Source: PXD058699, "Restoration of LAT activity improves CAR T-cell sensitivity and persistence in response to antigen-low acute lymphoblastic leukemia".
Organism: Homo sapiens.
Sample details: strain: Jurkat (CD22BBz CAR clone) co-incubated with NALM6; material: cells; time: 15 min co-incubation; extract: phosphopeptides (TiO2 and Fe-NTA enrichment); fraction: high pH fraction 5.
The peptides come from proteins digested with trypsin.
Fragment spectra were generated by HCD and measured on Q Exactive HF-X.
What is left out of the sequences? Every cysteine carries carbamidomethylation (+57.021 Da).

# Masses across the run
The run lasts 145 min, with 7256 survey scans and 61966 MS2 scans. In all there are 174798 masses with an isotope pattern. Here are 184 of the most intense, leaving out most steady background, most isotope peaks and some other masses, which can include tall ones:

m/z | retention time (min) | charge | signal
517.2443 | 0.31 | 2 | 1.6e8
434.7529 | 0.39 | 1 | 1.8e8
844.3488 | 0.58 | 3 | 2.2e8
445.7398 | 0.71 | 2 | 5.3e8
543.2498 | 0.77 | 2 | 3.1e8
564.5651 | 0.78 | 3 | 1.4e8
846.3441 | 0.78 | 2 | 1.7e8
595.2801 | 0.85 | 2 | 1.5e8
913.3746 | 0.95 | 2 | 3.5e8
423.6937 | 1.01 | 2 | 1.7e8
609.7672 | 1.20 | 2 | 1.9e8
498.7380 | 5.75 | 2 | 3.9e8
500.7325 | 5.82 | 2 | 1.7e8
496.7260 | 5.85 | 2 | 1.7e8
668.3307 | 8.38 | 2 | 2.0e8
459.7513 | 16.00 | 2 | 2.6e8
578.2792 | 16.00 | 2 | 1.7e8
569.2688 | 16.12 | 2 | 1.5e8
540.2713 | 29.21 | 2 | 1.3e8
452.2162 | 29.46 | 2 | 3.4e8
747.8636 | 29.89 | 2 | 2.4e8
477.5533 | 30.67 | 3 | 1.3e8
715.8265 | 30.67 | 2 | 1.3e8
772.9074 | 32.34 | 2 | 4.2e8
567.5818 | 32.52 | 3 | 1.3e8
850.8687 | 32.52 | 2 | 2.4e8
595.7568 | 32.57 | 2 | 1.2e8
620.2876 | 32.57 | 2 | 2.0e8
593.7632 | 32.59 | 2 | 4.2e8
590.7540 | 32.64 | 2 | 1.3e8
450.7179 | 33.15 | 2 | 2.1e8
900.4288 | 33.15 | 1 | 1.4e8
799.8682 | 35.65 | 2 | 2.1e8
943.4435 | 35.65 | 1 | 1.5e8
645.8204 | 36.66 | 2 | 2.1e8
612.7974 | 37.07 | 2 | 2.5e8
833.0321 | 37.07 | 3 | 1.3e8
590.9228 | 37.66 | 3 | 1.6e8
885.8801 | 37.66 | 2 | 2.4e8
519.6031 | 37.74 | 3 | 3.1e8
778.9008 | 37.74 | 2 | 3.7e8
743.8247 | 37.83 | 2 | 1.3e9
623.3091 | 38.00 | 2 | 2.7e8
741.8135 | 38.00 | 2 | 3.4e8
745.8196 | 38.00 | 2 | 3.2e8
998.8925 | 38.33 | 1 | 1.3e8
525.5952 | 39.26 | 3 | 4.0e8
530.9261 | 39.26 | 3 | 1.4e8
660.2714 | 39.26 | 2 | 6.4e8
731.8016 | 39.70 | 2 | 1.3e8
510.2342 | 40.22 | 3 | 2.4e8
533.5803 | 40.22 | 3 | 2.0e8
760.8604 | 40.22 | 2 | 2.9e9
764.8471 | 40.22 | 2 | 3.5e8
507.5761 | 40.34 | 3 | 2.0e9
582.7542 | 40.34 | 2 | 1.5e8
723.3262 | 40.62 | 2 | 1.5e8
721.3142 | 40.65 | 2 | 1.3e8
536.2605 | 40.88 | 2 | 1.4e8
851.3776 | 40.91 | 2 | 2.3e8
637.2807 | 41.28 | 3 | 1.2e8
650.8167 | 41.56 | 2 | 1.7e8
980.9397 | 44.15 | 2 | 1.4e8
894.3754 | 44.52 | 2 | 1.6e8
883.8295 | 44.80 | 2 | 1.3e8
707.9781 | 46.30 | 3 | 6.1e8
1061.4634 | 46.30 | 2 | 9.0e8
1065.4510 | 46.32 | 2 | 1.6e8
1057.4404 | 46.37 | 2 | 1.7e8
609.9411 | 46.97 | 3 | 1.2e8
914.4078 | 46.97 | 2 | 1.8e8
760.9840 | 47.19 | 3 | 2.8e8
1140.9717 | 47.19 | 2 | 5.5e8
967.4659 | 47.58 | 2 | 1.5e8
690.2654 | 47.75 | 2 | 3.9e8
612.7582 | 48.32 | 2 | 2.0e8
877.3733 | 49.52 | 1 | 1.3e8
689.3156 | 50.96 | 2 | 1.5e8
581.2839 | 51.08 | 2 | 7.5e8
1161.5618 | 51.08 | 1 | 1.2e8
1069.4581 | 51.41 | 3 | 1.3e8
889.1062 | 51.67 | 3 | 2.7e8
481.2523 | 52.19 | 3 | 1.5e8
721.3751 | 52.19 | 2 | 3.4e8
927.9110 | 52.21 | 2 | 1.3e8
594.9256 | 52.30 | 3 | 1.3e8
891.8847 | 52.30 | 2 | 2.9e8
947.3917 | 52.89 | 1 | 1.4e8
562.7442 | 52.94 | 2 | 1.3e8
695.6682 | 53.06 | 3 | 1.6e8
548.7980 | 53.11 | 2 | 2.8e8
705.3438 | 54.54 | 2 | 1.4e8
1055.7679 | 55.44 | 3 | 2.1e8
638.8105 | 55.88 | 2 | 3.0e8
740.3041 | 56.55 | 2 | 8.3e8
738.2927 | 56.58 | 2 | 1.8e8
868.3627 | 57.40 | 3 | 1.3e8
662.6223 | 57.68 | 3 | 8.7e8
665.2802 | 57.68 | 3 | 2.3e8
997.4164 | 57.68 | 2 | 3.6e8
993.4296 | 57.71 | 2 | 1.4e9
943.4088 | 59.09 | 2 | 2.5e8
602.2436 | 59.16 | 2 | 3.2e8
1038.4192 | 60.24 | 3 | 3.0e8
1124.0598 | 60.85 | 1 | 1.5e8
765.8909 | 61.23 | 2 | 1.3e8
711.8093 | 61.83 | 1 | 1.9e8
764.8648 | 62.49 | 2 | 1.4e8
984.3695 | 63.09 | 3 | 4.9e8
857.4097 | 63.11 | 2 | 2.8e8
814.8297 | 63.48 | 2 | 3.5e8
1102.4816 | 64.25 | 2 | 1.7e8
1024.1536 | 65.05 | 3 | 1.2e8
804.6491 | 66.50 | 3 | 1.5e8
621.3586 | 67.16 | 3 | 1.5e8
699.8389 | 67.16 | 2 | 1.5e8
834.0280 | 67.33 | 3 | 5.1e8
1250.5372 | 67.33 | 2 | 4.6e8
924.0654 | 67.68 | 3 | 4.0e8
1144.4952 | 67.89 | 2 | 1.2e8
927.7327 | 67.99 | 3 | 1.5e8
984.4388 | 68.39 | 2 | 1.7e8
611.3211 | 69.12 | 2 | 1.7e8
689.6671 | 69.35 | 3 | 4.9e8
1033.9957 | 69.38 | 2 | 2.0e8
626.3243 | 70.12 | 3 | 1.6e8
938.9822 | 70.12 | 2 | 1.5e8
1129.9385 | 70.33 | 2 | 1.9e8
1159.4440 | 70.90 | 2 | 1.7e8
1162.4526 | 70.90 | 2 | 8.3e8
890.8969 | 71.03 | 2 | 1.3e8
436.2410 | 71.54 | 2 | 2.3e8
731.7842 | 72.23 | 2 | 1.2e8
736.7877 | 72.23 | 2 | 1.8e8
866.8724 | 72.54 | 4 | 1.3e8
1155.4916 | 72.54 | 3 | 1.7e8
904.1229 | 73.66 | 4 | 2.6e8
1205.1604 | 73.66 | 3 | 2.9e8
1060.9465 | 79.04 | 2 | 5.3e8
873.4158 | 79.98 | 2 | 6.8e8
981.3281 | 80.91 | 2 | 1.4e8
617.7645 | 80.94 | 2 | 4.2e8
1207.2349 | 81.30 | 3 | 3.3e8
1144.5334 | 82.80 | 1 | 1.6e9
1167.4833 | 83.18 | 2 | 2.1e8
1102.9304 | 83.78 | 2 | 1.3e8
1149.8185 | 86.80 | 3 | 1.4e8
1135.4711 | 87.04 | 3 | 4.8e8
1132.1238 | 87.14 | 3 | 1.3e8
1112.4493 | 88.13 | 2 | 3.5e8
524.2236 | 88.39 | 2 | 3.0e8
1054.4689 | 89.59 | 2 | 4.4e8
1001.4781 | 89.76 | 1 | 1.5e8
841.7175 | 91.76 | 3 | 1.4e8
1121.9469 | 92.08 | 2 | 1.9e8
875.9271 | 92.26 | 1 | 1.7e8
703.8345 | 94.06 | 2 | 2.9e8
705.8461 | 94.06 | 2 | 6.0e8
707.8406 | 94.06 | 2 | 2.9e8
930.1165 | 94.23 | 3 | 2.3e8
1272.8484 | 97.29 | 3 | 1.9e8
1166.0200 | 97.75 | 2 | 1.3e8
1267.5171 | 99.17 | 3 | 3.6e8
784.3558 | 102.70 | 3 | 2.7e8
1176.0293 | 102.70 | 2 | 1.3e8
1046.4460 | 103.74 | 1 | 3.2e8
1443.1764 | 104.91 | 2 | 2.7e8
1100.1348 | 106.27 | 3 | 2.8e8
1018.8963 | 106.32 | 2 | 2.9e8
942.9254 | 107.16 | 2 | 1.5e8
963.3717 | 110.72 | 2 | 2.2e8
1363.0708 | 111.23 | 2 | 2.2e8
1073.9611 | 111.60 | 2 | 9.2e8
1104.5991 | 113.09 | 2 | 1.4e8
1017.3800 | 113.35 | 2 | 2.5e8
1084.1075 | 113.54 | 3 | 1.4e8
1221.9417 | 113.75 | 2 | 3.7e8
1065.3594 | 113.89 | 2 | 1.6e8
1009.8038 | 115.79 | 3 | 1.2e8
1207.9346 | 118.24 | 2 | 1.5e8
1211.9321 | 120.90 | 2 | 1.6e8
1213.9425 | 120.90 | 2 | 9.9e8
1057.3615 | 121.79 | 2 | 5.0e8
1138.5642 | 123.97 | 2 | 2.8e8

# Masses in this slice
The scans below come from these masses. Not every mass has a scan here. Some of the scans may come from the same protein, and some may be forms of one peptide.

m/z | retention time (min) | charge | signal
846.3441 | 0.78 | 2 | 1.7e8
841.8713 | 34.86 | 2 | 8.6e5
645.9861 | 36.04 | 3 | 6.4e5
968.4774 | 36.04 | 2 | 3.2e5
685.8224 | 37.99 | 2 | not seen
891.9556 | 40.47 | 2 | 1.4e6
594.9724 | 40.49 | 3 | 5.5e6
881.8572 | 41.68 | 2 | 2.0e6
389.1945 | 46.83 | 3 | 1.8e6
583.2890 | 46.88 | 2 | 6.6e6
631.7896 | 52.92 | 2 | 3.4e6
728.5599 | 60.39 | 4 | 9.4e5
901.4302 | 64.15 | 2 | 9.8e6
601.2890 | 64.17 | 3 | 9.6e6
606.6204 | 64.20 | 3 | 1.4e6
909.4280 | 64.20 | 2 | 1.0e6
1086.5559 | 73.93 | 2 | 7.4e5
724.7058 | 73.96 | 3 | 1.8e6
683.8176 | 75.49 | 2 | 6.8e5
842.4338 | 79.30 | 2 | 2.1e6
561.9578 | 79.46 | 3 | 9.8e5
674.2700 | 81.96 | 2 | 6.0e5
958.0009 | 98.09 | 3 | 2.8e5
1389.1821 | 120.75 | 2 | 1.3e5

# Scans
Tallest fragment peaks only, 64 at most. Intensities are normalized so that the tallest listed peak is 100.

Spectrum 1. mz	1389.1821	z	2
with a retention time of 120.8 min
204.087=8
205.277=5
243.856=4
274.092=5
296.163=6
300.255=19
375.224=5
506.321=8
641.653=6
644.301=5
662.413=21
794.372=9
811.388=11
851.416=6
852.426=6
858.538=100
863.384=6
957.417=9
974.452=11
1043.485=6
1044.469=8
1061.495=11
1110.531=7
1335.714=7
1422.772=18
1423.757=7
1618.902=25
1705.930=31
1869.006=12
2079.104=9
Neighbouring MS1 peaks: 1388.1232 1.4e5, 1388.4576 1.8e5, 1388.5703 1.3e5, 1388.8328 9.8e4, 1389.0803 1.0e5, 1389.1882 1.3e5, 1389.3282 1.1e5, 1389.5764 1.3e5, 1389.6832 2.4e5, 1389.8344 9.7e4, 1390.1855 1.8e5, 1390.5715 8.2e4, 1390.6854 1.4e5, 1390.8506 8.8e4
Best candidate: NSSSGVS[Phospho]PLYSPVSFCGIPVGVLQNK[Label:2H(4)], possible, 45%; or NSSS[Phospho]GVSPLYSPVSFCGIPVGVLQNK[Label:2H(4)], unlikely, 15%; or NSS[Phospho]SGVSPLYSPVSFCGIPVGVLQNK[Label:2H(4)], unlikely, 15%; or NS[Phospho]SSGVSPLYSPVSFCGIPVGVLQNK[Label:2H(4)], unlikely, 15%
Same sequence; the site is what is uncertain.
Protein: WD repeat-containing protein 11 (WDR11, Q9BZH6)
Identified fragments (best match): 506.321 (y4); 662.413 (y6); 811.388 (b9-H3PO4); 858.538 (y8); 974.452 (b10-H3PO4); 1061.495 (b11-H3PO4); 1335.714 (y12); 1422.772 (y13); 1618.902 (y15); 1705.930 (y16); 1869.006 (y17); 2079.104 (y19)

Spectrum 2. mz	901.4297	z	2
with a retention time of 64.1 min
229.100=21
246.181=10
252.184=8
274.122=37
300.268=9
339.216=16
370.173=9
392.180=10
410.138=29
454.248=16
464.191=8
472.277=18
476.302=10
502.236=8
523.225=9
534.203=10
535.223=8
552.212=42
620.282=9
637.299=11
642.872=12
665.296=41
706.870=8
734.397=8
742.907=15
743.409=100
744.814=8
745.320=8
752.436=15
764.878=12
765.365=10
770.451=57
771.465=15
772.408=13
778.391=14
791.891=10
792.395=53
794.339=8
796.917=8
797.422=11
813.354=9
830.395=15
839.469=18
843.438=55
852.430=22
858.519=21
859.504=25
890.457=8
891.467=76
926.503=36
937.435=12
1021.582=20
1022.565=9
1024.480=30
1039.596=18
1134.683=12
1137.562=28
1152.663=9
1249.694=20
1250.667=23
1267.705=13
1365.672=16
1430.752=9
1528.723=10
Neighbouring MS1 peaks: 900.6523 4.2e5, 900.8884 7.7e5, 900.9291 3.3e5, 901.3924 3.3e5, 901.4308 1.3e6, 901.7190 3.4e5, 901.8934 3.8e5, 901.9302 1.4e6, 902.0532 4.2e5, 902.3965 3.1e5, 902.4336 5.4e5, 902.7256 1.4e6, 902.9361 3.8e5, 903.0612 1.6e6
Best candidate: AAMYDIISS[Phospho]PSK[Label:2H(4)]DSTK[Label:2H(4)], confident, 98%
Protein: Nipped-B-like protein (NIPBL, Q6KC79)
Identified fragments: 252.184 (y2); 274.122 (b3); 339.216 (y3); 392.180 (int(YDI)); 410.138 (int(MYD)); 454.248 (y4); 523.225 (int(MYDI)); 534.203 (b5-H2O); 552.212 (b5); 637.299 (a6); 665.296 (b6); 752.436 (y7-H2O); 764.878 (y13(2+)); 770.451 (y7); 778.391 (b7); 830.395 (y14(2+)); 839.469 (y8-H3PO4); 852.430 (precursor-H3PO4(2+)); 926.503 (y9-H3PO4); 937.435 (y8); 1024.480 (y9); 1039.596 (y10-H3PO4); 1137.562 (y10); 1152.663 (y11-H3PO4); 1250.667 (y11); 1267.705 (y12-H3PO4); 1365.672 (y12); 1430.752 (y13-H3PO4); 1528.723 (y13)

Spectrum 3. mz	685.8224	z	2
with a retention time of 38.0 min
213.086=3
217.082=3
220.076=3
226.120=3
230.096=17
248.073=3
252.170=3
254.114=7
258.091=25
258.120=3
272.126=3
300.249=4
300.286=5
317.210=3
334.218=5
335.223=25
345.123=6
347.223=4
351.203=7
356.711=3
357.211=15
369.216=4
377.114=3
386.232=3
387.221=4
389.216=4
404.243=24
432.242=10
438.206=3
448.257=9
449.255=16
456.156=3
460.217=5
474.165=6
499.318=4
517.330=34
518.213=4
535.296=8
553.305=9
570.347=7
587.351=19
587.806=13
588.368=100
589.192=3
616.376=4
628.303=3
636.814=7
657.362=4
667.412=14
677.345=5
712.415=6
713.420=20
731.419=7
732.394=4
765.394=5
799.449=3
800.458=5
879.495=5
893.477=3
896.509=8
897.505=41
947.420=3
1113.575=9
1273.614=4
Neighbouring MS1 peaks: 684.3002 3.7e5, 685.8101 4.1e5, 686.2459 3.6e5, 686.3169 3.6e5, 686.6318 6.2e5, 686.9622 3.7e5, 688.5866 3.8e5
Best candidate: no reliable match

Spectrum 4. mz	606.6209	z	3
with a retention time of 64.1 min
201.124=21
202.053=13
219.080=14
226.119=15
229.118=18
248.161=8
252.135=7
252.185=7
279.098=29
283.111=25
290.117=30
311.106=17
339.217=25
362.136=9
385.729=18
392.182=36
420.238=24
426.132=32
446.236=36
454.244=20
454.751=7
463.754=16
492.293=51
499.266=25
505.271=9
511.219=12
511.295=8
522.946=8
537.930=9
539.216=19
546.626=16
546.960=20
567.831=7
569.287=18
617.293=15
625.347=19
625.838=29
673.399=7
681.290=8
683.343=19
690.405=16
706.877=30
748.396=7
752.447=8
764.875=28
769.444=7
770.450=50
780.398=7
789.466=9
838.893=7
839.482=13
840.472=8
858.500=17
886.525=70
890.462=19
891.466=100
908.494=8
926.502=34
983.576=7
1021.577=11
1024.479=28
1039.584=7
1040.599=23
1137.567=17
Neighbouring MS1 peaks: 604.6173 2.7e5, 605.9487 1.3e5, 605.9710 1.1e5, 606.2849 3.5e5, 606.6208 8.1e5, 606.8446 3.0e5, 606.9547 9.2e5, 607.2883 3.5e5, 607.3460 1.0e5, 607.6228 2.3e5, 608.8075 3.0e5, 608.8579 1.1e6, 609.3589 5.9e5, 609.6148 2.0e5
Relative to scan 2, the neutral mass is about 16.00 Da heavier. Recurring here: that scan's y2, y3, y4, y7, y9, y10 and y13(2+). Moved by the same mass: that scan's b3 to 290.117, b6 to 681.290.
Best candidate: AAM[Oxidation]YDIISS[Phospho]PSK[Label:2H(4)]DSTK[Label:2H(4)], confident, 98%
Protein: Nipped-B-like protein (NIPBL, Q6KC79)
Identified fragments: 226.119 (b3-CH4SO); 252.185 (y2); 290.117 (b3); 339.217 (y3); 385.729 (y7(2+)); 392.182 (int(YDI)); 420.238 (y8-H3PO4(2+)); 426.132 (int(M[Oxidation]YD)); 454.244 (y4); 463.754 (y9-H3PO4(2+)); 539.216 (int(M[Oxidation]YDI)); 569.287 (y10(2+)); 617.293 (b6-CH4SO); 673.399 (y6); 681.290 (b6); 683.343 (y12(2+)); 752.447 (y7-H2O); 764.875 (y13(2+)); 770.450 (y7); 839.482 (y8-H3PO4); 926.502 (y9-H3PO4); 1024.479 (y9); 1039.584 (y10-H3PO4); 1137.567 (y10)

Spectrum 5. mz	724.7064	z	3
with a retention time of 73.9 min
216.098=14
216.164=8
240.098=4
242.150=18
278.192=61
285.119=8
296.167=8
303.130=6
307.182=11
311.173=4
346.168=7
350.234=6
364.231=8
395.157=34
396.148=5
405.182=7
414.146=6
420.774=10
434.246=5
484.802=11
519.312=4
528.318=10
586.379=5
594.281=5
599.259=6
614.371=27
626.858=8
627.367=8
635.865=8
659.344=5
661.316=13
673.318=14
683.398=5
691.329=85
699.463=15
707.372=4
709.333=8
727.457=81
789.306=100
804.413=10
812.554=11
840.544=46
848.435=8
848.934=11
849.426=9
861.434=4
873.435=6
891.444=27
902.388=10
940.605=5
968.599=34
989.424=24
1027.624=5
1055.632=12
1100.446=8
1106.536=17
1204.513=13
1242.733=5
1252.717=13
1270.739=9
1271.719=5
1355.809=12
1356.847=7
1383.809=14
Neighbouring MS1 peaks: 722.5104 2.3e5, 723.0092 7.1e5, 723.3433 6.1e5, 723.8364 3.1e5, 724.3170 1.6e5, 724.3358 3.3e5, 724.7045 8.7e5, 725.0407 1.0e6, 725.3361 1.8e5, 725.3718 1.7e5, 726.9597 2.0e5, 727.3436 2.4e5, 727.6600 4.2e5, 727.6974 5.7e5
Best candidate: GSR[Label:13C(6)]PPLILQSQSLPCSS[Phospho]PR[Label:13C(6)], probable, 90%; or GSR[Label:13C(6)]PPLILQSQSLPCS[Phospho]SPR[Label:13C(6)], unlikely, 5%
Same sequence; the site is what is uncertain.
Protein: Nipped-B-like protein (NIPBL, Q6KC79)
Identified fragments (best match): 216.098 (int(QS)); 242.150 (int(LQ)); 278.192 (y2); 285.119 (int(SQS-H2O)); 303.130 (int(SQS)); 307.182 (b3); 346.168 (y6-H3PO4(2+)); 364.231 (b7(2+)); 395.157 (y6(2+)); 420.774 (b8(2+)); 434.246 (y4-H3PO4); 484.802 (b9(2+)); 519.312 (b10-H2O(2+)); 528.318 (b10(2+)); 586.379 (a6); 594.281 (y5-H3PO4); 614.371 (b6); 626.858 (b12-H2O(2+)); 635.865 (b12(2+)); 683.398 (b13-H2O(2+)); 691.329 (y6-H3PO4); 699.463 (a7); 727.457 (b7); 789.306 (y6); 804.413 (y7-H3PO4); 840.544 (b8); 891.444 (y8-H3PO4); 902.388 (y7); 940.605 (a9); 968.599 (b9); 989.424 (y8); 1055.632 (b10); 1100.446 (y9-NH3); 1106.536 (y10-H3PO4); 1204.513 (y10); 1252.717 (b12-H2O); 1355.809 (a13); 1383.809 (b13)

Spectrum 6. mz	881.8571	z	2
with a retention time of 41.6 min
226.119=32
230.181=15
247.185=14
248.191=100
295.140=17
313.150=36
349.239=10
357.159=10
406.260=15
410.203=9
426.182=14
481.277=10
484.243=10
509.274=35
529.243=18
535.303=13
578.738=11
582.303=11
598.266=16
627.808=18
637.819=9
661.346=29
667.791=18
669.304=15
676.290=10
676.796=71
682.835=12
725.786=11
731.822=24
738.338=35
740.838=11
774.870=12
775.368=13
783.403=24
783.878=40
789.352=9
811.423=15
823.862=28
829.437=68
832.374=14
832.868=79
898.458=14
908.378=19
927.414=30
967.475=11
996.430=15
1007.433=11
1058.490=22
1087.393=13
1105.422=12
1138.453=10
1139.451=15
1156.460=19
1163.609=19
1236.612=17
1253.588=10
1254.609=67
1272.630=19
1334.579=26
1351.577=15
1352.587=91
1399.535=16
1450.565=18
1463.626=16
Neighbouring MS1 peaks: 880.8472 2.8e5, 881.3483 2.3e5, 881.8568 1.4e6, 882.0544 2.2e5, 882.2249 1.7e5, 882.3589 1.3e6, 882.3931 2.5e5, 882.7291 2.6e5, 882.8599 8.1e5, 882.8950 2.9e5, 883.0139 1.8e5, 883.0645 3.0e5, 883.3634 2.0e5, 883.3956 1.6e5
Best candidate: SPQPVCS[Phospho]PAGS[Phospho]EGTPK[Label:2H(4)], confident, 99%
Protein: Nipped-B-like protein (NIPBL, Q6KC79)
Identified fragments: 226.119 (int(PQ)); 230.181 (y2-H2O); 248.191 (y2); 295.140 (b3-H2O); 313.150 (b3); 349.239 (y3); 357.159 (int(PVC)); 406.260 (y4); 410.203 (b4); 481.277 (a5); 509.274 (b5); 535.303 (y5); 578.738 (y11-H3PO4(2+)); 661.346 (y7-H3PO4); 669.304 (b6); 676.796 (y13-H3PO4(2+)); 725.786 (y13(2+)); 789.352 (y15-H3PO4(2+)); 829.437 (y9-H3PO4); 832.868 (precursor-H3PO4(2+)); 927.414 (y9); 996.430 (y10-H3PO4); 1156.460 (y11-H3PO4); 1352.587 (y13-H3PO4); 1450.565 (y13)

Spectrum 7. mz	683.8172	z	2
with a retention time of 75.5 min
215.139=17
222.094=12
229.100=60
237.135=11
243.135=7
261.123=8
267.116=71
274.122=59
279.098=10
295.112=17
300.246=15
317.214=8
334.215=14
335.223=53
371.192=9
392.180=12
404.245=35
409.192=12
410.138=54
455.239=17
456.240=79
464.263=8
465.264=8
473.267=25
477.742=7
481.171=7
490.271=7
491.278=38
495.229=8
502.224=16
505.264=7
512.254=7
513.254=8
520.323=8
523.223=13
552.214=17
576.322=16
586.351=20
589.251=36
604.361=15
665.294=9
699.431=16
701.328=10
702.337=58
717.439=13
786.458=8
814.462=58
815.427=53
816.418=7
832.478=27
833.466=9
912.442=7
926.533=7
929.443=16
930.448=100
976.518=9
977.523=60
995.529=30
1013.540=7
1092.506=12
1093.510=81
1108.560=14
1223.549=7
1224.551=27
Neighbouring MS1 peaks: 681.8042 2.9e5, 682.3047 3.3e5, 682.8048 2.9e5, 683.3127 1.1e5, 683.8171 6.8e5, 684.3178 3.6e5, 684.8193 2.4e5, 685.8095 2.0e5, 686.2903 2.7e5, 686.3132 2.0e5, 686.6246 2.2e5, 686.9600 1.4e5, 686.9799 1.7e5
Compared with scan 2, the neutral mass is about 435.23 Da lighter. Recurring here: scan 2's b3, b5 and b6. Moved by the same mass: that scan's y7 to 335.223 (y3 here), y9 to 589.251 (y5 here), y10 to 702.337 (y6 here), y11 to 815.427 (y7 here), y12 to 930.448 (y8 here).
Best candidate: AAMYDIISS[Phospho]PSK[Label:2H(4)], probable, 95%
Protein: Nipped-B-like protein (NIPBL, Q6KC79)
Identified fragments: 267.116 (int(MY-CO)); 274.122 (b3); 279.098 (int(YD)); 295.112 (int(MY)); 317.214 (y3-H2O); 335.223 (y3); 392.180 (int(YDI)); 404.245 (y4-H3PO4); 410.138 (int(MYD)); 491.278 (y5-H3PO4); 502.224 (y4); 505.264 (int(YDII)); 523.223 (int(MYDI)); 552.214 (b5); 589.251 (y5); 604.361 (y6-H3PO4); 665.294 (b6); 702.337 (y6); 717.439 (y7-H3PO4); 815.427 (y7); 832.478 (y8-H3PO4); 912.442 (y8-H2O); 930.448 (y8); 995.529 (y9-H3PO4); 1093.510 (y9); 1224.551 (y10)

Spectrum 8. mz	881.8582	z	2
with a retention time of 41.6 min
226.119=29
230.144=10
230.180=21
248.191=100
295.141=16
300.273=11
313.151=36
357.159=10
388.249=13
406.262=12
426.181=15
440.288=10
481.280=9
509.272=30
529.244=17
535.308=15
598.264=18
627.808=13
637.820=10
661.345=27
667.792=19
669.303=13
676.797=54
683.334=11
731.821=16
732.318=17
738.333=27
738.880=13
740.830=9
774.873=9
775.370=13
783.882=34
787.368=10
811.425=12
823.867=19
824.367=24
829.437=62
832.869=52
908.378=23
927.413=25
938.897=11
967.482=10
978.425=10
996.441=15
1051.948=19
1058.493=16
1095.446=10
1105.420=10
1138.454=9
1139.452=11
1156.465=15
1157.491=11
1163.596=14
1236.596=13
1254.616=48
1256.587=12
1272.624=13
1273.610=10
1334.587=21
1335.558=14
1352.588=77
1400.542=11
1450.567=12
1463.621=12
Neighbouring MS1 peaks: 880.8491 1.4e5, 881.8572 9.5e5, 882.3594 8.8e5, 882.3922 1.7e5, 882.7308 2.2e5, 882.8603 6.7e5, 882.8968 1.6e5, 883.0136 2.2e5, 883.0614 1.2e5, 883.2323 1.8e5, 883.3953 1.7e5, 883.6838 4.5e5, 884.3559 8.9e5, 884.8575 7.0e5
Same precursor as scan 6 and at about the same time. Shared peaks include that scan's b3, b5, b6, y2, y4, y5, y9 and y13.
Best candidate: SPQPVCS[Phospho]PAGS[Phospho]EGTPK[Label:2H(4)], probable, 85%; or SPQPVCS[Phospho]PAGSEGT[Phospho]PK[Label:2H(4)], unlikely, 10%
Same sequence; the site is what is uncertain.
Protein: Nipped-B-like protein (NIPBL, Q6KC79)
Identified fragments (best match): 226.119 (int(PQ)); 230.180 (y2-H2O); 248.191 (y2); 295.141 (b3-H2O); 313.151 (b3); 357.159 (int(PVC)); 388.249 (y4-H2O); 406.262 (y4); 481.280 (a5); 509.272 (b5); 535.308 (y5); 661.345 (y7-H3PO4); 669.303 (b6); 676.797 (y13-H3PO4(2+)); 740.830 (y14-H3PO4(2+)); 829.437 (y9-H3PO4); 832.869 (precursor-H3PO4(2+)); 927.413 (y9); 996.441 (y10-H3PO4); 1156.465 (y11-H3PO4); 1352.588 (y13-H3PO4); 1450.567 (y13)

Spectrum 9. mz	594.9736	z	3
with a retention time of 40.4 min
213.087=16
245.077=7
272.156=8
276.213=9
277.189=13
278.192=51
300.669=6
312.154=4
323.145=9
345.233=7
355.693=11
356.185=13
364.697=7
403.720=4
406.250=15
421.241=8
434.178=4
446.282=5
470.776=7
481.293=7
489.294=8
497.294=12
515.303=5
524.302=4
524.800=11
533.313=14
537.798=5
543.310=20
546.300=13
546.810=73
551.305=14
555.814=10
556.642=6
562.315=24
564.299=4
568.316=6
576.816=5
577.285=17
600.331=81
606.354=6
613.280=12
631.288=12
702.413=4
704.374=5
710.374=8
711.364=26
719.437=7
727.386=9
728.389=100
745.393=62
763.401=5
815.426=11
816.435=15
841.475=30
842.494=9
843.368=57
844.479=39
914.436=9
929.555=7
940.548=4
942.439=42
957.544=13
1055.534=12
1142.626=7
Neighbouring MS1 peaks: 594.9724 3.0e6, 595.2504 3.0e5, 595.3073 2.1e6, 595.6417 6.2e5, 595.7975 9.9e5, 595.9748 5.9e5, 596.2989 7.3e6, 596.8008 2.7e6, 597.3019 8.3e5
Best candidate: R[Label:13C(6)]LS[Phospho]TSPDVIQGHQPR[Label:13C(6)], possible, 60%; or R[Label:13C(6)]LSTS[Phospho]PDVIQGHQPR[Label:13C(6)], unlikely, 30%; or R[Label:13C(6)]LST[Phospho]SPDVIQGHQPR[Label:13C(6)], unlikely, 10%
Same sequence; the site is what is uncertain.
Protein: Ubiquitin-conjugating enzyme E2 J1 (UBE2J1, Q9Y385)
Identified fragments (best match): 213.087 (int(PD)); 272.156 (y4(2+)); 276.213 (b2); 278.192 (y2); 300.669 (y5(2+)); 312.154 (int(PDV)); 323.145 (int(QGH)); 345.233 (b3-H3PO4); 356.185 (y6-NH3(2+)); 364.697 (y6(2+)); 406.250 (y3); 421.241 (y7(2+)); 446.282 (b4-H3PO4); 470.776 (y8(2+)); 533.313 (b5-H3PO4); 543.310 (y4); 562.315 (precursor-H3PO4(3+)); 576.816 (y10(2+)); 600.331 (y5); 613.280 (b5-H2O); 631.288 (b5); 704.374 (b13-H3PO4(2+)); 711.364 (y6-NH3); 728.389 (y6); 745.393 (b7-H3PO4); 841.475 (y7); 843.368 (b7); 940.548 (y8); 942.439 (b8); 957.544 (b9-H3PO4); 1055.534 (b9); 1142.626 (b11-H3PO4)

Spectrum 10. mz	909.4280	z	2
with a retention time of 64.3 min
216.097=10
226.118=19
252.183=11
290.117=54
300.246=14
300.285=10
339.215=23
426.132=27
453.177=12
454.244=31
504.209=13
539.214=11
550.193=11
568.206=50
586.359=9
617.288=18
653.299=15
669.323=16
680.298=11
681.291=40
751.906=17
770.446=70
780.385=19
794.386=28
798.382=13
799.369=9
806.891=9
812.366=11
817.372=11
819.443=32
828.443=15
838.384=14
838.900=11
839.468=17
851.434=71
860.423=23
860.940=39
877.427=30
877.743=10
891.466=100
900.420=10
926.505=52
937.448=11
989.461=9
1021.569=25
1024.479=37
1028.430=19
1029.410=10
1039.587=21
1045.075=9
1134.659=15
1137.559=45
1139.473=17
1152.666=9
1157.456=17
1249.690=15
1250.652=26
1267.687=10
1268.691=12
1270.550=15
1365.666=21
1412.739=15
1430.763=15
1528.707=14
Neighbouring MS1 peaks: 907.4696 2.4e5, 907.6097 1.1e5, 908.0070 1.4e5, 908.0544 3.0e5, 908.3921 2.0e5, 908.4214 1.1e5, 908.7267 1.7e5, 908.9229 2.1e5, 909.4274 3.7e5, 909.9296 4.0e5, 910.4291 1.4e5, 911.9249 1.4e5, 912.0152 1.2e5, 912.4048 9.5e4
Same neutral mass as scan 4, at another charge and at about the same time. Shared peaks include scan 4's b3, b6, y2, y3, y4, y7, y9 and y10.
Best candidate: AAM[Oxidation]YDIISS[Phospho]PSK[Label:2H(4)]DSTK[Label:2H(4)], confident, 99%
Protein: Nipped-B-like protein (NIPBL, Q6KC79)
Identified fragments: 226.118 (b3-CH4SO); 252.183 (y2); 290.117 (b3); 339.215 (y3); 426.132 (int(M[Oxidation]YD)); 453.177 (b4); 454.244 (y4); 504.209 (b5-CH4SO); 539.214 (int(M[Oxidation]YDI)); 550.193 (b5-H2O); 568.206 (b5); 586.359 (y5); 617.288 (b6-CH4SO); 653.299 (a6); 681.291 (b6); 770.446 (y7); 794.386 (b7); 838.384 (y14(2+)); 839.468 (y8-H3PO4); 860.423 (precursor-H3PO4(2+)); 877.427 (precursor-CH4SO(2+)); 900.420 (precursor-H2O(2+)); 926.505 (y9-H3PO4); 937.448 (y8); 1024.479 (y9); 1039.587 (y10-H3PO4); 1137.559 (y10); 1152.666 (y11-H3PO4); 1250.652 (y11); 1267.687 (y12-H3PO4); 1268.691 (y12-H3PO4 isotope); 1365.666 (y12); 1430.763 (y13-H3PO4)

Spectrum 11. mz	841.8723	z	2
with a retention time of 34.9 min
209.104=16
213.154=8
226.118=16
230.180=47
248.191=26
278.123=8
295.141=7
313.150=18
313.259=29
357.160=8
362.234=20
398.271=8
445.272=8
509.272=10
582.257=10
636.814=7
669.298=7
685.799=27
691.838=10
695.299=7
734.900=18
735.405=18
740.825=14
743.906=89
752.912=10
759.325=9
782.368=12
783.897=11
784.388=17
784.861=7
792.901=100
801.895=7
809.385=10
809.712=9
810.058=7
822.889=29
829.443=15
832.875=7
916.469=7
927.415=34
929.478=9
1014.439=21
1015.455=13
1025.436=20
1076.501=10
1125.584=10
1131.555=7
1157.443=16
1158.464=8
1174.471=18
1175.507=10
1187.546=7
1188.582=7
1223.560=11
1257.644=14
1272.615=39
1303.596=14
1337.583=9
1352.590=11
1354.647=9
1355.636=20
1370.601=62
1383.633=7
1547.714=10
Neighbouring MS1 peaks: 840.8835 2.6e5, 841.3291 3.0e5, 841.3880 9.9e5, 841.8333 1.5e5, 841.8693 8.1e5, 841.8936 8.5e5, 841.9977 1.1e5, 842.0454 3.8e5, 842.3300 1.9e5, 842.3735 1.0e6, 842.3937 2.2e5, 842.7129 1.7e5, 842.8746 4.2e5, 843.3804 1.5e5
Relative to scan 6, the neutral mass is about 79.97 Da lighter. Shared peaks include scan 6's b3, b5, b6, y2 and y9. Shifted by that mass, divided by the ion's charge: that scan's y13 to 1370.601, y13(2+) to 685.799.
Best candidate: SPQPVCSPAGSEGT[Phospho]PK[Label:2H(4)], likely, 80%; or SPQPVCSPAGS[Phospho]EGTPK[Label:2H(4)], unlikely, 10%
Same sequence; the site is what is uncertain.
Protein: Nipped-B-like protein (NIPBL, Q6KC79)
Identified fragments (best match): 226.118 (int(PAG)); 230.180 (y2-H2O); 248.191 (y2); 295.141 (b3-H2O); 313.150 (b3); 357.160 (int(PVC)); 509.272 (b5); 636.814 (y13-H3PO4(2+)); 669.298 (b6); 685.799 (y13(2+)); 740.825 (y14-H2O(2+)); 759.325 (y7); 829.443 (y9-H3PO4); 832.875 (precursor-H2O(2+)); 916.469 (y10-H3PO4); 927.415 (y9); 1014.439 (y10); 1076.501 (y11-H3PO4); 1157.443 (y11-NH3); 1174.471 (y11); 1272.615 (y13-H3PO4); 1337.583 (b14-H3PO4); 1352.590 (y13-H2O); 1370.601 (y13)

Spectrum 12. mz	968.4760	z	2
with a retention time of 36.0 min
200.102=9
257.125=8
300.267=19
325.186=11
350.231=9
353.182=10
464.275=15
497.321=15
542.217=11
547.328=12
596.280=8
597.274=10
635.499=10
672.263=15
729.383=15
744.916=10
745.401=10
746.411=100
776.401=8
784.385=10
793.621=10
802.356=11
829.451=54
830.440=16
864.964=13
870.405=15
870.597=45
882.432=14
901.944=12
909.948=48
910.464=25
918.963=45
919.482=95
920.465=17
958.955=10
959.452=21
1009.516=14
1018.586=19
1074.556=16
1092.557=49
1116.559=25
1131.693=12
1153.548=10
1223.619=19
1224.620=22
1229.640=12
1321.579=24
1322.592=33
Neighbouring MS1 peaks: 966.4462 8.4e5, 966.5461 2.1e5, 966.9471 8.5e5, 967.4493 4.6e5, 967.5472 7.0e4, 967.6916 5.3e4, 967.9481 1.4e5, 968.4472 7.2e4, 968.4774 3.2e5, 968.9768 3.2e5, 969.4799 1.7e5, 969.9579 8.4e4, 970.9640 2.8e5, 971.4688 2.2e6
Best candidate: TAGNSEFLGK[Label:2H(4)]T[Phospho]PGQNAQK[Label:2H(4)], probable, 90%
Protein: Eukaryotic translation initiation factor 4 gamma 2 (EIF4G2, P78344)
Identified fragments: 200.102 (int(AQ)); 350.231 (y3); 464.275 (y4); 542.217 (b6-H2O); 729.383 (y7-NH3); 746.411 (y7); 802.356 (b8-H2O); 829.451 (y8-H3PO4); 882.432 (y16(2+)); 919.482 (precursor-H3PO4(2+)); 959.452 (precursor-H2O(2+)); 1009.516 (b10); 1018.586 (y10-H3PO4); 1092.557 (b11-H3PO4); 1116.559 (y10); 1229.640 (y11)

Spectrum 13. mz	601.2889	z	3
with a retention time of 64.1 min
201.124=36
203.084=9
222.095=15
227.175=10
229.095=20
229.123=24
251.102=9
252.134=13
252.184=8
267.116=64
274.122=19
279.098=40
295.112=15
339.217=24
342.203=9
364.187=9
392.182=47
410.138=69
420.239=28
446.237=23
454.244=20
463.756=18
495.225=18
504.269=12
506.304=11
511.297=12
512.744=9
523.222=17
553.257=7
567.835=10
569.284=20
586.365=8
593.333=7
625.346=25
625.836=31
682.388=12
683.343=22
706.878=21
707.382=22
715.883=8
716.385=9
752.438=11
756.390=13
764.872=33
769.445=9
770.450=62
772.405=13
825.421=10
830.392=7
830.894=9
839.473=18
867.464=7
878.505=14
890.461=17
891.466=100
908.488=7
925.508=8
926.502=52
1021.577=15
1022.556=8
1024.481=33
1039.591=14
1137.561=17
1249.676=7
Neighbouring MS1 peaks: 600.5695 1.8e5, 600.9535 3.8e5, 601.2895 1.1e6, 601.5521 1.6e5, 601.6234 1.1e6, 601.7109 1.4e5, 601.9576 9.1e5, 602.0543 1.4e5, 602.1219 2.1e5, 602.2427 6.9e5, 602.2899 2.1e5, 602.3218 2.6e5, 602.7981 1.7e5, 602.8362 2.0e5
The same neutral mass as scan 2, at another charge and at about the same time. The peaks in common include scan 2's y2, y3, y4, y7, y9, y10, y13(2+) and y14(2+).
Best candidate: AAMYDIISS[Phospho]PSK[Label:2H(4)]DSTK[Label:2H(4)], confident, 98%
Protein: Nipped-B-like protein (NIPBL, Q6KC79)
Identified fragments: 252.184 (y2); 274.122 (b3); 339.217 (y3); 342.203 (int(DII)); 392.182 (int(YDI)); 410.138 (int(MYD)); 420.239 (y8-H3PO4(2+)); 454.244 (y4); 463.756 (y9-H3PO4(2+)); 512.744 (y9(2+)); 523.222 (int(MYDI)); 569.284 (y10(2+)); 586.365 (y5); 683.343 (y12(2+)); 715.883 (y13-H3PO4(2+)); 716.385 (y13-H3PO4(2+) isotope); 752.438 (y7-H2O); 764.872 (y13(2+)); 770.450 (y7); 830.392 (y14(2+)); 830.894 (y14(2+) isotope); 839.473 (y8-H3PO4); 926.502 (y9-H3PO4); 1024.481 (y9); 1039.591 (y10-H3PO4); 1137.561 (y10)

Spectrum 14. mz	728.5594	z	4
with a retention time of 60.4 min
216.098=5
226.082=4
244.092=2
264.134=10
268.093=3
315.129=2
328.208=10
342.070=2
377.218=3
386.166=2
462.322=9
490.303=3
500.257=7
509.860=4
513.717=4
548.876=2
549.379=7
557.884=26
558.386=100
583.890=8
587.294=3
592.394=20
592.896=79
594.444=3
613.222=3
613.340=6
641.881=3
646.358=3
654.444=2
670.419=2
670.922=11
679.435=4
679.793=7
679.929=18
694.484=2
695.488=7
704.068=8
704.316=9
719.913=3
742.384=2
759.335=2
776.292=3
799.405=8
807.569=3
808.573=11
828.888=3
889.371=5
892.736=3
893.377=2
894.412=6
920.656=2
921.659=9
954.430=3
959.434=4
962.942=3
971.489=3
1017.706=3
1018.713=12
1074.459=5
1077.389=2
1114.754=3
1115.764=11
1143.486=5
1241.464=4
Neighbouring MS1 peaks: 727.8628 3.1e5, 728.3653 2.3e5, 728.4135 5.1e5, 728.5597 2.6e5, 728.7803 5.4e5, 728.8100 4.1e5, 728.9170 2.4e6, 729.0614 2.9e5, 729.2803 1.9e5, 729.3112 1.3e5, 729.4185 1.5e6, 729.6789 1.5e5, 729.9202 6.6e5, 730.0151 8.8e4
Best candidate: HGSSEDYLHMVHR[Label:13C(6)]LSS[Phospho]DDGDSSTMR[Label:13C(6)], possible, 50%; or HGSSEDYLHMVHR[Label:13C(6)]LS[Phospho]SDDGDSSTMR[Label:13C(6)], possible, 40%
Same sequence; the site is what is uncertain.
Protein: Nipped-B-like protein (NIPBL, Q6KC79)
Identified fragments (best match): 500.257 (y4); 513.717 (b9(2+)); 587.294 (y5); 613.222 (b6); 704.068 (precursor-H3PO4(4+)); 704.316 (precursor-H3PO4(4+) isotope); 759.335 (y7); 776.292 (b7); 828.888 (y15-H3PO4(2+)); 889.371 (b8); 894.412 (y16-H3PO4(2+)); 962.942 (y17-H3PO4(2+))

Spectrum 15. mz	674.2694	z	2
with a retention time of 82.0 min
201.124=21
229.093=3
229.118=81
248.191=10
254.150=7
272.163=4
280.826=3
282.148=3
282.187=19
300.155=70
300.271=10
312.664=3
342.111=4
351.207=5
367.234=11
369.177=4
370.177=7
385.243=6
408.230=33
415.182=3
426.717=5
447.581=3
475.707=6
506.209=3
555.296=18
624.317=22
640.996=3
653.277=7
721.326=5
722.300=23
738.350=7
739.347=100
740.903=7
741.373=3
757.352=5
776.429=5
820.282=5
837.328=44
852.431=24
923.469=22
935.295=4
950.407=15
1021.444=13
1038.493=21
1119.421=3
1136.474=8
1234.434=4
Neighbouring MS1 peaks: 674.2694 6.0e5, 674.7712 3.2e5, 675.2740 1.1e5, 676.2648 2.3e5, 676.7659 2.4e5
Best candidate: LDALDS[Phospho]FGS[Phospho]TR[Label:13C(6)], probable, 90%; or LDALDS[Phospho]FGST[Phospho]R[Label:13C(6)], unlikely, 5%
Same sequence; the site is what is uncertain.
Protein: Zinc finger CCCH domain-containing protein 7B (ZC3H7B, Q9UGR2)
Identified fragments (best match): 201.124 (a2); 229.118 (b2); 272.163 (a3); 282.148 (b3-H2O); 282.187 (y2); 300.155 (b3); 351.207 (y3-H3PO4); 408.230 (y4-H3PO4); 415.182 (int(DALD)); 475.707 (y8-H3PO4(2+)); 506.209 (y4); 555.296 (y5-H3PO4); 653.277 (y5); 722.300 (y6-H3PO4); 820.282 (y6); 837.328 (y7-H3PO4); 935.295 (y7); 950.407 (y8-H3PO4); 1021.444 (y9-H3PO4); 1119.421 (y9); 1136.474 (y10-H3PO4); 1234.434 (y10)

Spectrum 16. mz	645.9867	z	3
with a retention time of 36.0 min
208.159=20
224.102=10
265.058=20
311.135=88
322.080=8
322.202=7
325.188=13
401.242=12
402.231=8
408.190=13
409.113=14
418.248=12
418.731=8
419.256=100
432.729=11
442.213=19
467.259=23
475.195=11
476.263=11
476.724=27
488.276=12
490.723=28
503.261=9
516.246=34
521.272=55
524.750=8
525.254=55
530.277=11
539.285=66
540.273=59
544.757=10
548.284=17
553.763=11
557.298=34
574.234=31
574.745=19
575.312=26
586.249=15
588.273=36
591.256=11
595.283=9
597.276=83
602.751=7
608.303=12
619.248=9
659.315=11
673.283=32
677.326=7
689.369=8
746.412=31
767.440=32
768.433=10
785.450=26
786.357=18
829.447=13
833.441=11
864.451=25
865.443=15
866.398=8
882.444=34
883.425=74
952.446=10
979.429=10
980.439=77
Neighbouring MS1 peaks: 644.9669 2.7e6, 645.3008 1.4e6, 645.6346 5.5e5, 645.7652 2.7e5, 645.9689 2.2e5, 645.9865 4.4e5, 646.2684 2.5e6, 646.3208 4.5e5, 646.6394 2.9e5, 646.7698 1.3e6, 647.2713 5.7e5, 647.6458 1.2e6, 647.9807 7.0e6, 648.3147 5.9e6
Best candidate: TAGNSEFLGK[Label:2H(4)]T[Phospho]PGQNAQK[Label:2H(4)], possible, 60%; or anything else, possible, 40%
Protein: Eukaryotic translation initiation factor 4 gamma 2 (EIF4G2, P78344), if the peptide is right
Identified fragments: 325.188 (y6(2+)); 521.272 (y9-H2O(2+)); 530.277 (y9(2+)); 575.312 (y5-NH3); 746.412 (y7); 829.447 (y8-H3PO4); 833.441 (y16-H3PO4(2+)); 882.444 (y16(2+))

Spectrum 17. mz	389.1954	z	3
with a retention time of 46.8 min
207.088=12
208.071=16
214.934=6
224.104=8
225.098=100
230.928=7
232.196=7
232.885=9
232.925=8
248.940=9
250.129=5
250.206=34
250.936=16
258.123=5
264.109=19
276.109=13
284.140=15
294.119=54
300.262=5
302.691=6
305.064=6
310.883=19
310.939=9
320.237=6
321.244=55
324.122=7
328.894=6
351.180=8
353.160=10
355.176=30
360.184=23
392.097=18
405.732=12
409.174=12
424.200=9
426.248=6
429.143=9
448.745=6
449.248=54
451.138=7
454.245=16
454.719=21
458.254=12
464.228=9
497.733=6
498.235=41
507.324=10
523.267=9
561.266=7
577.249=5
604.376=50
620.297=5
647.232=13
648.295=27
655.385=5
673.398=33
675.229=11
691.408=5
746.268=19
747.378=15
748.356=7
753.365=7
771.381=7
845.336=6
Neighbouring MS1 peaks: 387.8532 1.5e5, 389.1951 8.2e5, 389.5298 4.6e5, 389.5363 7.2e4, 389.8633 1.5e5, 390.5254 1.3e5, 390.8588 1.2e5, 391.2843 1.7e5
Best candidate: GLSHS[Phospho]PWAVK[Label:2H(4)], confident, 98%
Protein: Lymphokine-activated killer T-cell-originated protein kinase (PBK, Q96KB5)
Identified fragments: 232.196 (y2-H2O); 250.206 (y2); 302.691 (y5(2+)); 321.244 (y3); 355.176 (int(PWA)); 392.097 (int(SHS[Phospho])); 405.732 (y7-H3PO4(2+)); 449.248 (y8-H3PO4(2+)); 451.138 (int(S[Phospho]PW)); 454.245 (int(PWAV)); 454.719 (y7(2+)); 464.228 (b5-H3PO4); 498.235 (y8(2+)); 507.324 (y4); 604.376 (y5); 673.398 (y6-H3PO4); 753.365 (y6-H2O); 771.381 (y6); 845.336 (b7)

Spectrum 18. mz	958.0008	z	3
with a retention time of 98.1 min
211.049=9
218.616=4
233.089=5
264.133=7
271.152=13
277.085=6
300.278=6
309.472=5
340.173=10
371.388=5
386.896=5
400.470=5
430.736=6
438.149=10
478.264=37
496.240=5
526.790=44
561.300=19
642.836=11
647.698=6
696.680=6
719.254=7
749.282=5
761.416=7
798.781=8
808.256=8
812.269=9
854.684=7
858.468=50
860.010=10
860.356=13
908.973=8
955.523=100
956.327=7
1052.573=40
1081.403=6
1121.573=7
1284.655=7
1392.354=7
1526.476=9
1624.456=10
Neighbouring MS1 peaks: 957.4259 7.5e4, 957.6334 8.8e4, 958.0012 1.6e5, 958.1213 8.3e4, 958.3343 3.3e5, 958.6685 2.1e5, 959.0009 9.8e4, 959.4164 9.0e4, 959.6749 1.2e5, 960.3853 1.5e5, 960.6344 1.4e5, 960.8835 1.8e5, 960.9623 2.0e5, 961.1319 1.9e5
Best candidate: NRS[Phospho]PS[Phospho]DS[Phospho]DM[Oxidation]EDYS[Phospho]PPPSLSEVAR, probable, 85%; or anything else, unlikely, 15%
Protein: Nipped-B-like protein (NIPBL, Q6KC79)
Identified fragments: 271.152 (b2); 277.085 (int(M[Oxidation]E)); 340.173 (b3-H3PO4); 438.149 (b3); 478.264 (y9(2+)); 526.790 (y10(2+)); 561.300 (y5); 642.836 (y12-H3PO4(2+)); 719.254 (b6-H3PO4); 761.416 (y7); 858.468 (y8); 955.523 (y9); 1052.573 (y10); 1284.655 (y12-H3PO4)

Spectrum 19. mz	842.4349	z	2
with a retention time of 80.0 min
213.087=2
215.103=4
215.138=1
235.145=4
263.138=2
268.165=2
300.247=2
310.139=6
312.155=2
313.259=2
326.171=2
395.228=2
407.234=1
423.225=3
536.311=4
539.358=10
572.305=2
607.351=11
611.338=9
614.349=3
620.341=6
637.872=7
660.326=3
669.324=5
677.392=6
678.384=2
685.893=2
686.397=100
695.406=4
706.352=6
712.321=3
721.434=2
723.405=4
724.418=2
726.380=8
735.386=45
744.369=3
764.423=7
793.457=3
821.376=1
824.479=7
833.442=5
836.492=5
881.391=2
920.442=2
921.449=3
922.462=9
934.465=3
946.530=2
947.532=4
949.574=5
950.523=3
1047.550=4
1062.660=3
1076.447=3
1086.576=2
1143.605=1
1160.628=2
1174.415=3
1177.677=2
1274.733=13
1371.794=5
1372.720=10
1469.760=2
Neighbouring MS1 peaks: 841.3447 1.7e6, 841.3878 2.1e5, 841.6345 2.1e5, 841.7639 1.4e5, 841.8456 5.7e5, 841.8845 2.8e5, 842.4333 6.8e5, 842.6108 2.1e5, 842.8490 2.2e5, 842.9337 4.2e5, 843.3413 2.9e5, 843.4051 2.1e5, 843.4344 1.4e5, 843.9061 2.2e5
Best candidate: DVPPDILLDS[Phospho]PER[Label:13C(6)]K[Label:2H(4)], confident, 99%
Protein: Nipped-B-like protein (NIPBL, Q6KC79)
Identified fragments: 213.087 (int(PD)); 215.103 (b2); 310.139 (int(PPD)); 312.155 (b3); 313.259 (y2); 326.171 (int(PDI)); 423.225 (int(PPDI)); 536.311 (int(PPDIL)); 539.358 (y4); 572.305 (y9-NH3(2+)); 637.872 (y11-H3PO4(2+)); 686.397 (y12-H3PO4(2+)); 706.352 (y5); 723.405 (y6-H3PO4); 726.380 (y12-H2O(2+)); 735.386 (y12(2+)); 821.376 (y6); 836.492 (y7-H3PO4); 934.465 (y7); 949.574 (y8-H3PO4); 1047.550 (y8); 1062.660 (y9-H3PO4); 1143.605 (y9-NH3); 1160.628 (y9); 1177.677 (y10-H3PO4); 1274.733 (y11-H3PO4); 1371.794 (y12-H3PO4); 1372.720 (y11); 1469.760 (y12)

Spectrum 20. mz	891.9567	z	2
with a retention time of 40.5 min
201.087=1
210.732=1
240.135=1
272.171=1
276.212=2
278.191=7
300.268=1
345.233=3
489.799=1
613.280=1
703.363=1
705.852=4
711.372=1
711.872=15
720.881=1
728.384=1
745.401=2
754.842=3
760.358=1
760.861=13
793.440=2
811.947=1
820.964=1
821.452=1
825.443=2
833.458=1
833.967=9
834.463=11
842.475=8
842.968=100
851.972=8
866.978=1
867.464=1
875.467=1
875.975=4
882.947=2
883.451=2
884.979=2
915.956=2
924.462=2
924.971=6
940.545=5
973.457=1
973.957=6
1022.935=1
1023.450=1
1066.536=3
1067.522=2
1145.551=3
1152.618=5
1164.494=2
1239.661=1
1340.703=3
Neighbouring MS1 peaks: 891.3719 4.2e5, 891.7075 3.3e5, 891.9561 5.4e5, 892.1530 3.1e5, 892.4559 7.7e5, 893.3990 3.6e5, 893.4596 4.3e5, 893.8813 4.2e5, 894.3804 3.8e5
Best candidate: R[Label:13C(6)]LS[Phospho]TSPDVIQGHQPR[Label:13C(6)], probable, 85%; or anything else, unlikely, 15%
Protein: Ubiquitin-conjugating enzyme E2 J1 (UBE2J1, Q9Y385)
Identified fragments: 276.212 (b2); 278.191 (y2); 345.233 (b3-H3PO4); 613.280 (b5-H2O); 711.372 (y6-NH3); 728.384 (y6); 745.401 (b7-H3PO4); 842.968 (precursor-H3PO4(2+)); 882.947 (precursor-H2O(2+)); 883.451 (precursor-NH3(2+)); 940.545 (y8); 1152.618 (y10); 1239.661 (y11); 1340.703 (y12)

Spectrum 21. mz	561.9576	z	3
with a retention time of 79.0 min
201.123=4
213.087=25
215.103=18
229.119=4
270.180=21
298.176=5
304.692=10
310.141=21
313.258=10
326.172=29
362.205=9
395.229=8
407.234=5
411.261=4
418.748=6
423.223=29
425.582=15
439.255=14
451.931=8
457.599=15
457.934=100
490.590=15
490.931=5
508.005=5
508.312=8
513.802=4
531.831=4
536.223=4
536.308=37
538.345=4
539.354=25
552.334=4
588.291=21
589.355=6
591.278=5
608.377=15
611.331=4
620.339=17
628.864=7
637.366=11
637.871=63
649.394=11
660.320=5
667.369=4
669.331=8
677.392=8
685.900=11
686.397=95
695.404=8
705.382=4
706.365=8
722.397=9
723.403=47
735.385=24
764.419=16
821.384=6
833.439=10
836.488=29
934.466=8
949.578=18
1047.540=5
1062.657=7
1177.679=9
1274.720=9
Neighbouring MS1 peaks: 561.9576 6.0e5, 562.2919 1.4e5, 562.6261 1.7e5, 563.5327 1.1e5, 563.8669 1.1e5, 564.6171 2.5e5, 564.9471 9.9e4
The same neutral mass as scan 19, in a different charge state. Recurring here: that scan's b2, y2, y4, y6, y7, y8 and y12(2+).
Best candidate: DVPPDILLDS[Phospho]PER[Label:13C(6)]K[Label:2H(4)], confident, 99%
Protein: Nipped-B-like protein (NIPBL, Q6KC79)
Identified fragments: 201.123 (int(DI-CO)); 213.087 (int(PD)); 215.103 (b2); 229.119 (int(DI)); 270.180 (y4(2+)); 304.692 (y5-H3PO4(2+)); 310.141 (int(PPD)); 313.258 (y2); 326.172 (int(PDI)); 362.205 (y6-H3PO4(2+)); 418.748 (y7-H3PO4(2+)); 423.223 (int(PPDI)); 439.255 (int(PDIL)); 490.590 (y12(3+)); 531.831 (y9-H3PO4(2+)); 536.308 (int(PPDIL)); 539.354 (y4); 608.377 (y5-H3PO4); 637.871 (y11-H3PO4(2+)); 649.394 (int(PPDILL)); 667.369 (int(PDILLD)); 686.397 (y12-H3PO4(2+)); 723.403 (y6-H3PO4); 735.385 (y12(2+)); 821.384 (y6); 836.488 (y7-H3PO4); 934.466 (y7); 949.578 (y8-H3PO4); 1047.540 (y8); 1062.657 (y9-H3PO4); 1177.679 (y10-H3PO4); 1274.720 (y11-H3PO4)

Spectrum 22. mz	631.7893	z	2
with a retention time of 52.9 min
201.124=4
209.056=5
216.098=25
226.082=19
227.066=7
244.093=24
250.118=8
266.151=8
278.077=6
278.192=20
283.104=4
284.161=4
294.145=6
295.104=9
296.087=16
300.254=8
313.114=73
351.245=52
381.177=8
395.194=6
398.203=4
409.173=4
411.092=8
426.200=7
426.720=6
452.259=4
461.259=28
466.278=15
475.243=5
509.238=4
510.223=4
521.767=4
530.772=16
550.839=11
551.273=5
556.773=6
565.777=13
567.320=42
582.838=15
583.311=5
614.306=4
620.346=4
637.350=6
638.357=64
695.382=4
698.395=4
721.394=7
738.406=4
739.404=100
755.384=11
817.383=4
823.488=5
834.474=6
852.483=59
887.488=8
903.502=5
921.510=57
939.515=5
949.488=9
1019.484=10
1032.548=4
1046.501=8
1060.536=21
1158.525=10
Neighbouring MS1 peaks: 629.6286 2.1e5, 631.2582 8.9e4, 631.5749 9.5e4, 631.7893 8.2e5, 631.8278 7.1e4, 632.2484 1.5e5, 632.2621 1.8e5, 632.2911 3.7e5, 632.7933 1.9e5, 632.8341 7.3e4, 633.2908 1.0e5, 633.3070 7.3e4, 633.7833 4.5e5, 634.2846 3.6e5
Best candidate: NES[Phospho]LTATDGLR[Label:13C(6)], confident, 99%
Protein: SH3 and PX domain-containing protein 2A (SH3PXD2A, Q5TCZ1)
Identified fragments: 216.098 (a2); 226.082 (b2-H2O); 227.066 (b2-NH3); 244.093 (b2); 284.161 (y5(2+)); 313.114 (b3-H3PO4); 351.245 (y3); 411.092 (b3); 426.200 (b4-H3PO4); 461.259 (y9-H3PO4(2+)); 466.278 (y4); 567.320 (y5); 620.346 (y6-H2O); 638.357 (y6); 721.394 (y7-H2O); 739.404 (y7); 834.474 (y8-H2O); 852.483 (y8); 921.510 (y9-H3PO4); 1019.484 (y9)

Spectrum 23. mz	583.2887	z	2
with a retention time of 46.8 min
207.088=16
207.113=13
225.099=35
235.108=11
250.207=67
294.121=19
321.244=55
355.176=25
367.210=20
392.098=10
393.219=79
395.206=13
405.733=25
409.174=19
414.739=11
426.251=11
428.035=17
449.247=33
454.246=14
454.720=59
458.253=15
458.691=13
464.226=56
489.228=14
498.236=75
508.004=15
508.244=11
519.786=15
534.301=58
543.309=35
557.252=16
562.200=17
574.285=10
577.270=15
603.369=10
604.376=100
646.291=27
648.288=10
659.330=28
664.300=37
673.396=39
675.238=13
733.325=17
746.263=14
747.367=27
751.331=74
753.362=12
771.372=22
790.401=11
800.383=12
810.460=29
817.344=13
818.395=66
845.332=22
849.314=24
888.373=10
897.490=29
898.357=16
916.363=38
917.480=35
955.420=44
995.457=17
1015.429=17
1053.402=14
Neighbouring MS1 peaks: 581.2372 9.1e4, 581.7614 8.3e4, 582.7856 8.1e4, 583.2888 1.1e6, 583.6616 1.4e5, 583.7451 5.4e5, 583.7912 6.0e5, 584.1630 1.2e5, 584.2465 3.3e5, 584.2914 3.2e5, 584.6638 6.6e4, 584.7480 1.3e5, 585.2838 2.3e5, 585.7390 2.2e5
Same neutral mass as scan 17, in a different charge state and at about the same time. The peaks in common include scan 17's b7, y2, y3, y5, y6, y7(2+) and y8(2+).
Best candidate: GLSHS[Phospho]PWAVK[Label:2H(4)], confident, 99%
Protein: Lymphokine-activated killer T-cell-originated protein kinase (PBK, Q96KB5)
Identified fragments: 207.088 (int(SH-H2O)); 225.099 (int(SH)); 250.207 (y2); 321.244 (y3); 355.176 (int(PWA)); 367.210 (a4); 392.098 (int(SHS[Phospho])); 395.206 (b4); 405.733 (y7-H3PO4(2+)); 449.247 (y8-H3PO4(2+)); 454.246 (int(PWAV)); 454.720 (y7(2+)); 458.691 (b8(2+)); 464.226 (b5-H3PO4); 489.228 (y8-H2O(2+)); 498.236 (y8(2+)); 534.301 (precursor-H3PO4(2+)); 562.200 (b5); 574.285 (precursor-H2O(2+)); 604.376 (y5); 673.396 (y6-H3PO4); 747.367 (b7-H3PO4); 753.362 (y6-H2O); 771.372 (y6); 810.460 (y7-H3PO4); 817.344 (a7); 818.395 (b8-H3PO4); 845.332 (b7); 888.373 (a8); 897.490 (y8-H3PO4); 898.357 (b8-H2O); 916.363 (b8); 995.457 (y8); 1015.429 (b9)

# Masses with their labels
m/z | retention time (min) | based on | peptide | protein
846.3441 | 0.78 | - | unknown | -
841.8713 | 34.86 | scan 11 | SPQPVCSPAGSEGT[Phospho]PK[Label:2H(4)] (site uncertain) | NIPBL
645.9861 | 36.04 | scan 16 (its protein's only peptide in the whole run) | TAGNSEFLGK[Label:2H(4)]T[Phospho]PGQNAQK[Label:2H(4)] (uncertain) | EIF4G2, if the peptide is right (rests on one peptide)
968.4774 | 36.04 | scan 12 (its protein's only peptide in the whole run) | TAGNSEFLGK[Label:2H(4)]T[Phospho]PGQNAQK[Label:2H(4)] | EIF4G2 (rests on one peptide)
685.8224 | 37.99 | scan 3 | unknown | -
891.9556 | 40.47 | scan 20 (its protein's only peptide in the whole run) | R[Label:13C(6)]LS[Phospho]TSPDVIQGHQPR[Label:13C(6)] | UBE2J1 (rests on one peptide)
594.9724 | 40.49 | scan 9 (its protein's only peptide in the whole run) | R[Label:13C(6)]LS[Phospho]TSPDVIQGHQPR[Label:13C(6)] (site uncertain) | UBE2J1 (rests on one peptide)
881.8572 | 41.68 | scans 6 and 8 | SPQPVCS[Phospho]PAGS[Phospho]EGTPK[Label:2H(4)] | NIPBL
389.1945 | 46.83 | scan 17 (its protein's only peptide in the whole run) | GLSHS[Phospho]PWAVK[Label:2H(4)] | PBK (rests on one peptide)
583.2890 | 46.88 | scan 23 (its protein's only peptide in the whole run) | GLSHS[Phospho]PWAVK[Label:2H(4)] | PBK (rests on one peptide)
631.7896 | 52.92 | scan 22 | NES[Phospho]LTATDGLR[Label:13C(6)] | SH3PXD2A
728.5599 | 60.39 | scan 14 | HGSSEDYLHMVHR[Label:13C(6)]LSS[Phospho]DDGDSSTMR[Label:13C(6)] (site uncertain) | NIPBL
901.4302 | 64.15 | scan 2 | AAMYDIISS[Phospho]PSK[Label:2H(4)]DSTK[Label:2H(4)] | NIPBL
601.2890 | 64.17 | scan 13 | AAMYDIISS[Phospho]PSK[Label:2H(4)]DSTK[Label:2H(4)] | NIPBL
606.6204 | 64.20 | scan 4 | AAM[Oxidation]YDIISS[Phospho]PSK[Label:2H(4)]DSTK[Label:2H(4)] | NIPBL
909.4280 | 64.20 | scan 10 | AAM[Oxidation]YDIISS[Phospho]PSK[Label:2H(4)]DSTK[Label:2H(4)] | NIPBL
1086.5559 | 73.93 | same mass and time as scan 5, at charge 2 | GSR[Label:13C(6)]PPLILQSQSLPCSS[Phospho]PR[Label:13C(6)] (site uncertain) | NIPBL
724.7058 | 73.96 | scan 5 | GSR[Label:13C(6)]PPLILQSQSLPCSS[Phospho]PR[Label:13C(6)] (site uncertain) | NIPBL
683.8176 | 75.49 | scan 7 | AAMYDIISS[Phospho]PSK[Label:2H(4)] | NIPBL
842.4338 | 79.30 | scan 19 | DVPPDILLDS[Phospho]PER[Label:13C(6)]K[Label:2H(4)] | NIPBL
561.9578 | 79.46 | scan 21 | DVPPDILLDS[Phospho]PER[Label:13C(6)]K[Label:2H(4)] | NIPBL
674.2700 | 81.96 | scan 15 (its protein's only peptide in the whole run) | LDALDS[Phospho]FGS[Phospho]TR[Label:13C(6)] (site uncertain) | ZC3H7B (rests on one peptide)
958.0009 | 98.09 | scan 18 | NRS[Phospho]PS[Phospho]DS[Phospho]DM[Oxidation]EDYS[Phospho]PPPSLSEVAR | NIPBL
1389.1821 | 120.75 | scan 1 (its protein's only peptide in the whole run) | NSSSGVS[Phospho]PLYSPVSFCGIPVGVLQNK[Label:2H(4)] (site uncertain) | WDR11 (rests on one peptide)

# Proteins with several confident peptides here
- Scans 2, 4, 5, 6, 7, 8, 10, 11, 13, 14, 18, 19 and 21: 7 peptides of Nipped-B-like protein (NIPBL, Q6KC79). These scans cover residues 241-265, 274-322, 342-357 and 1148-1170 of its 2804 residues.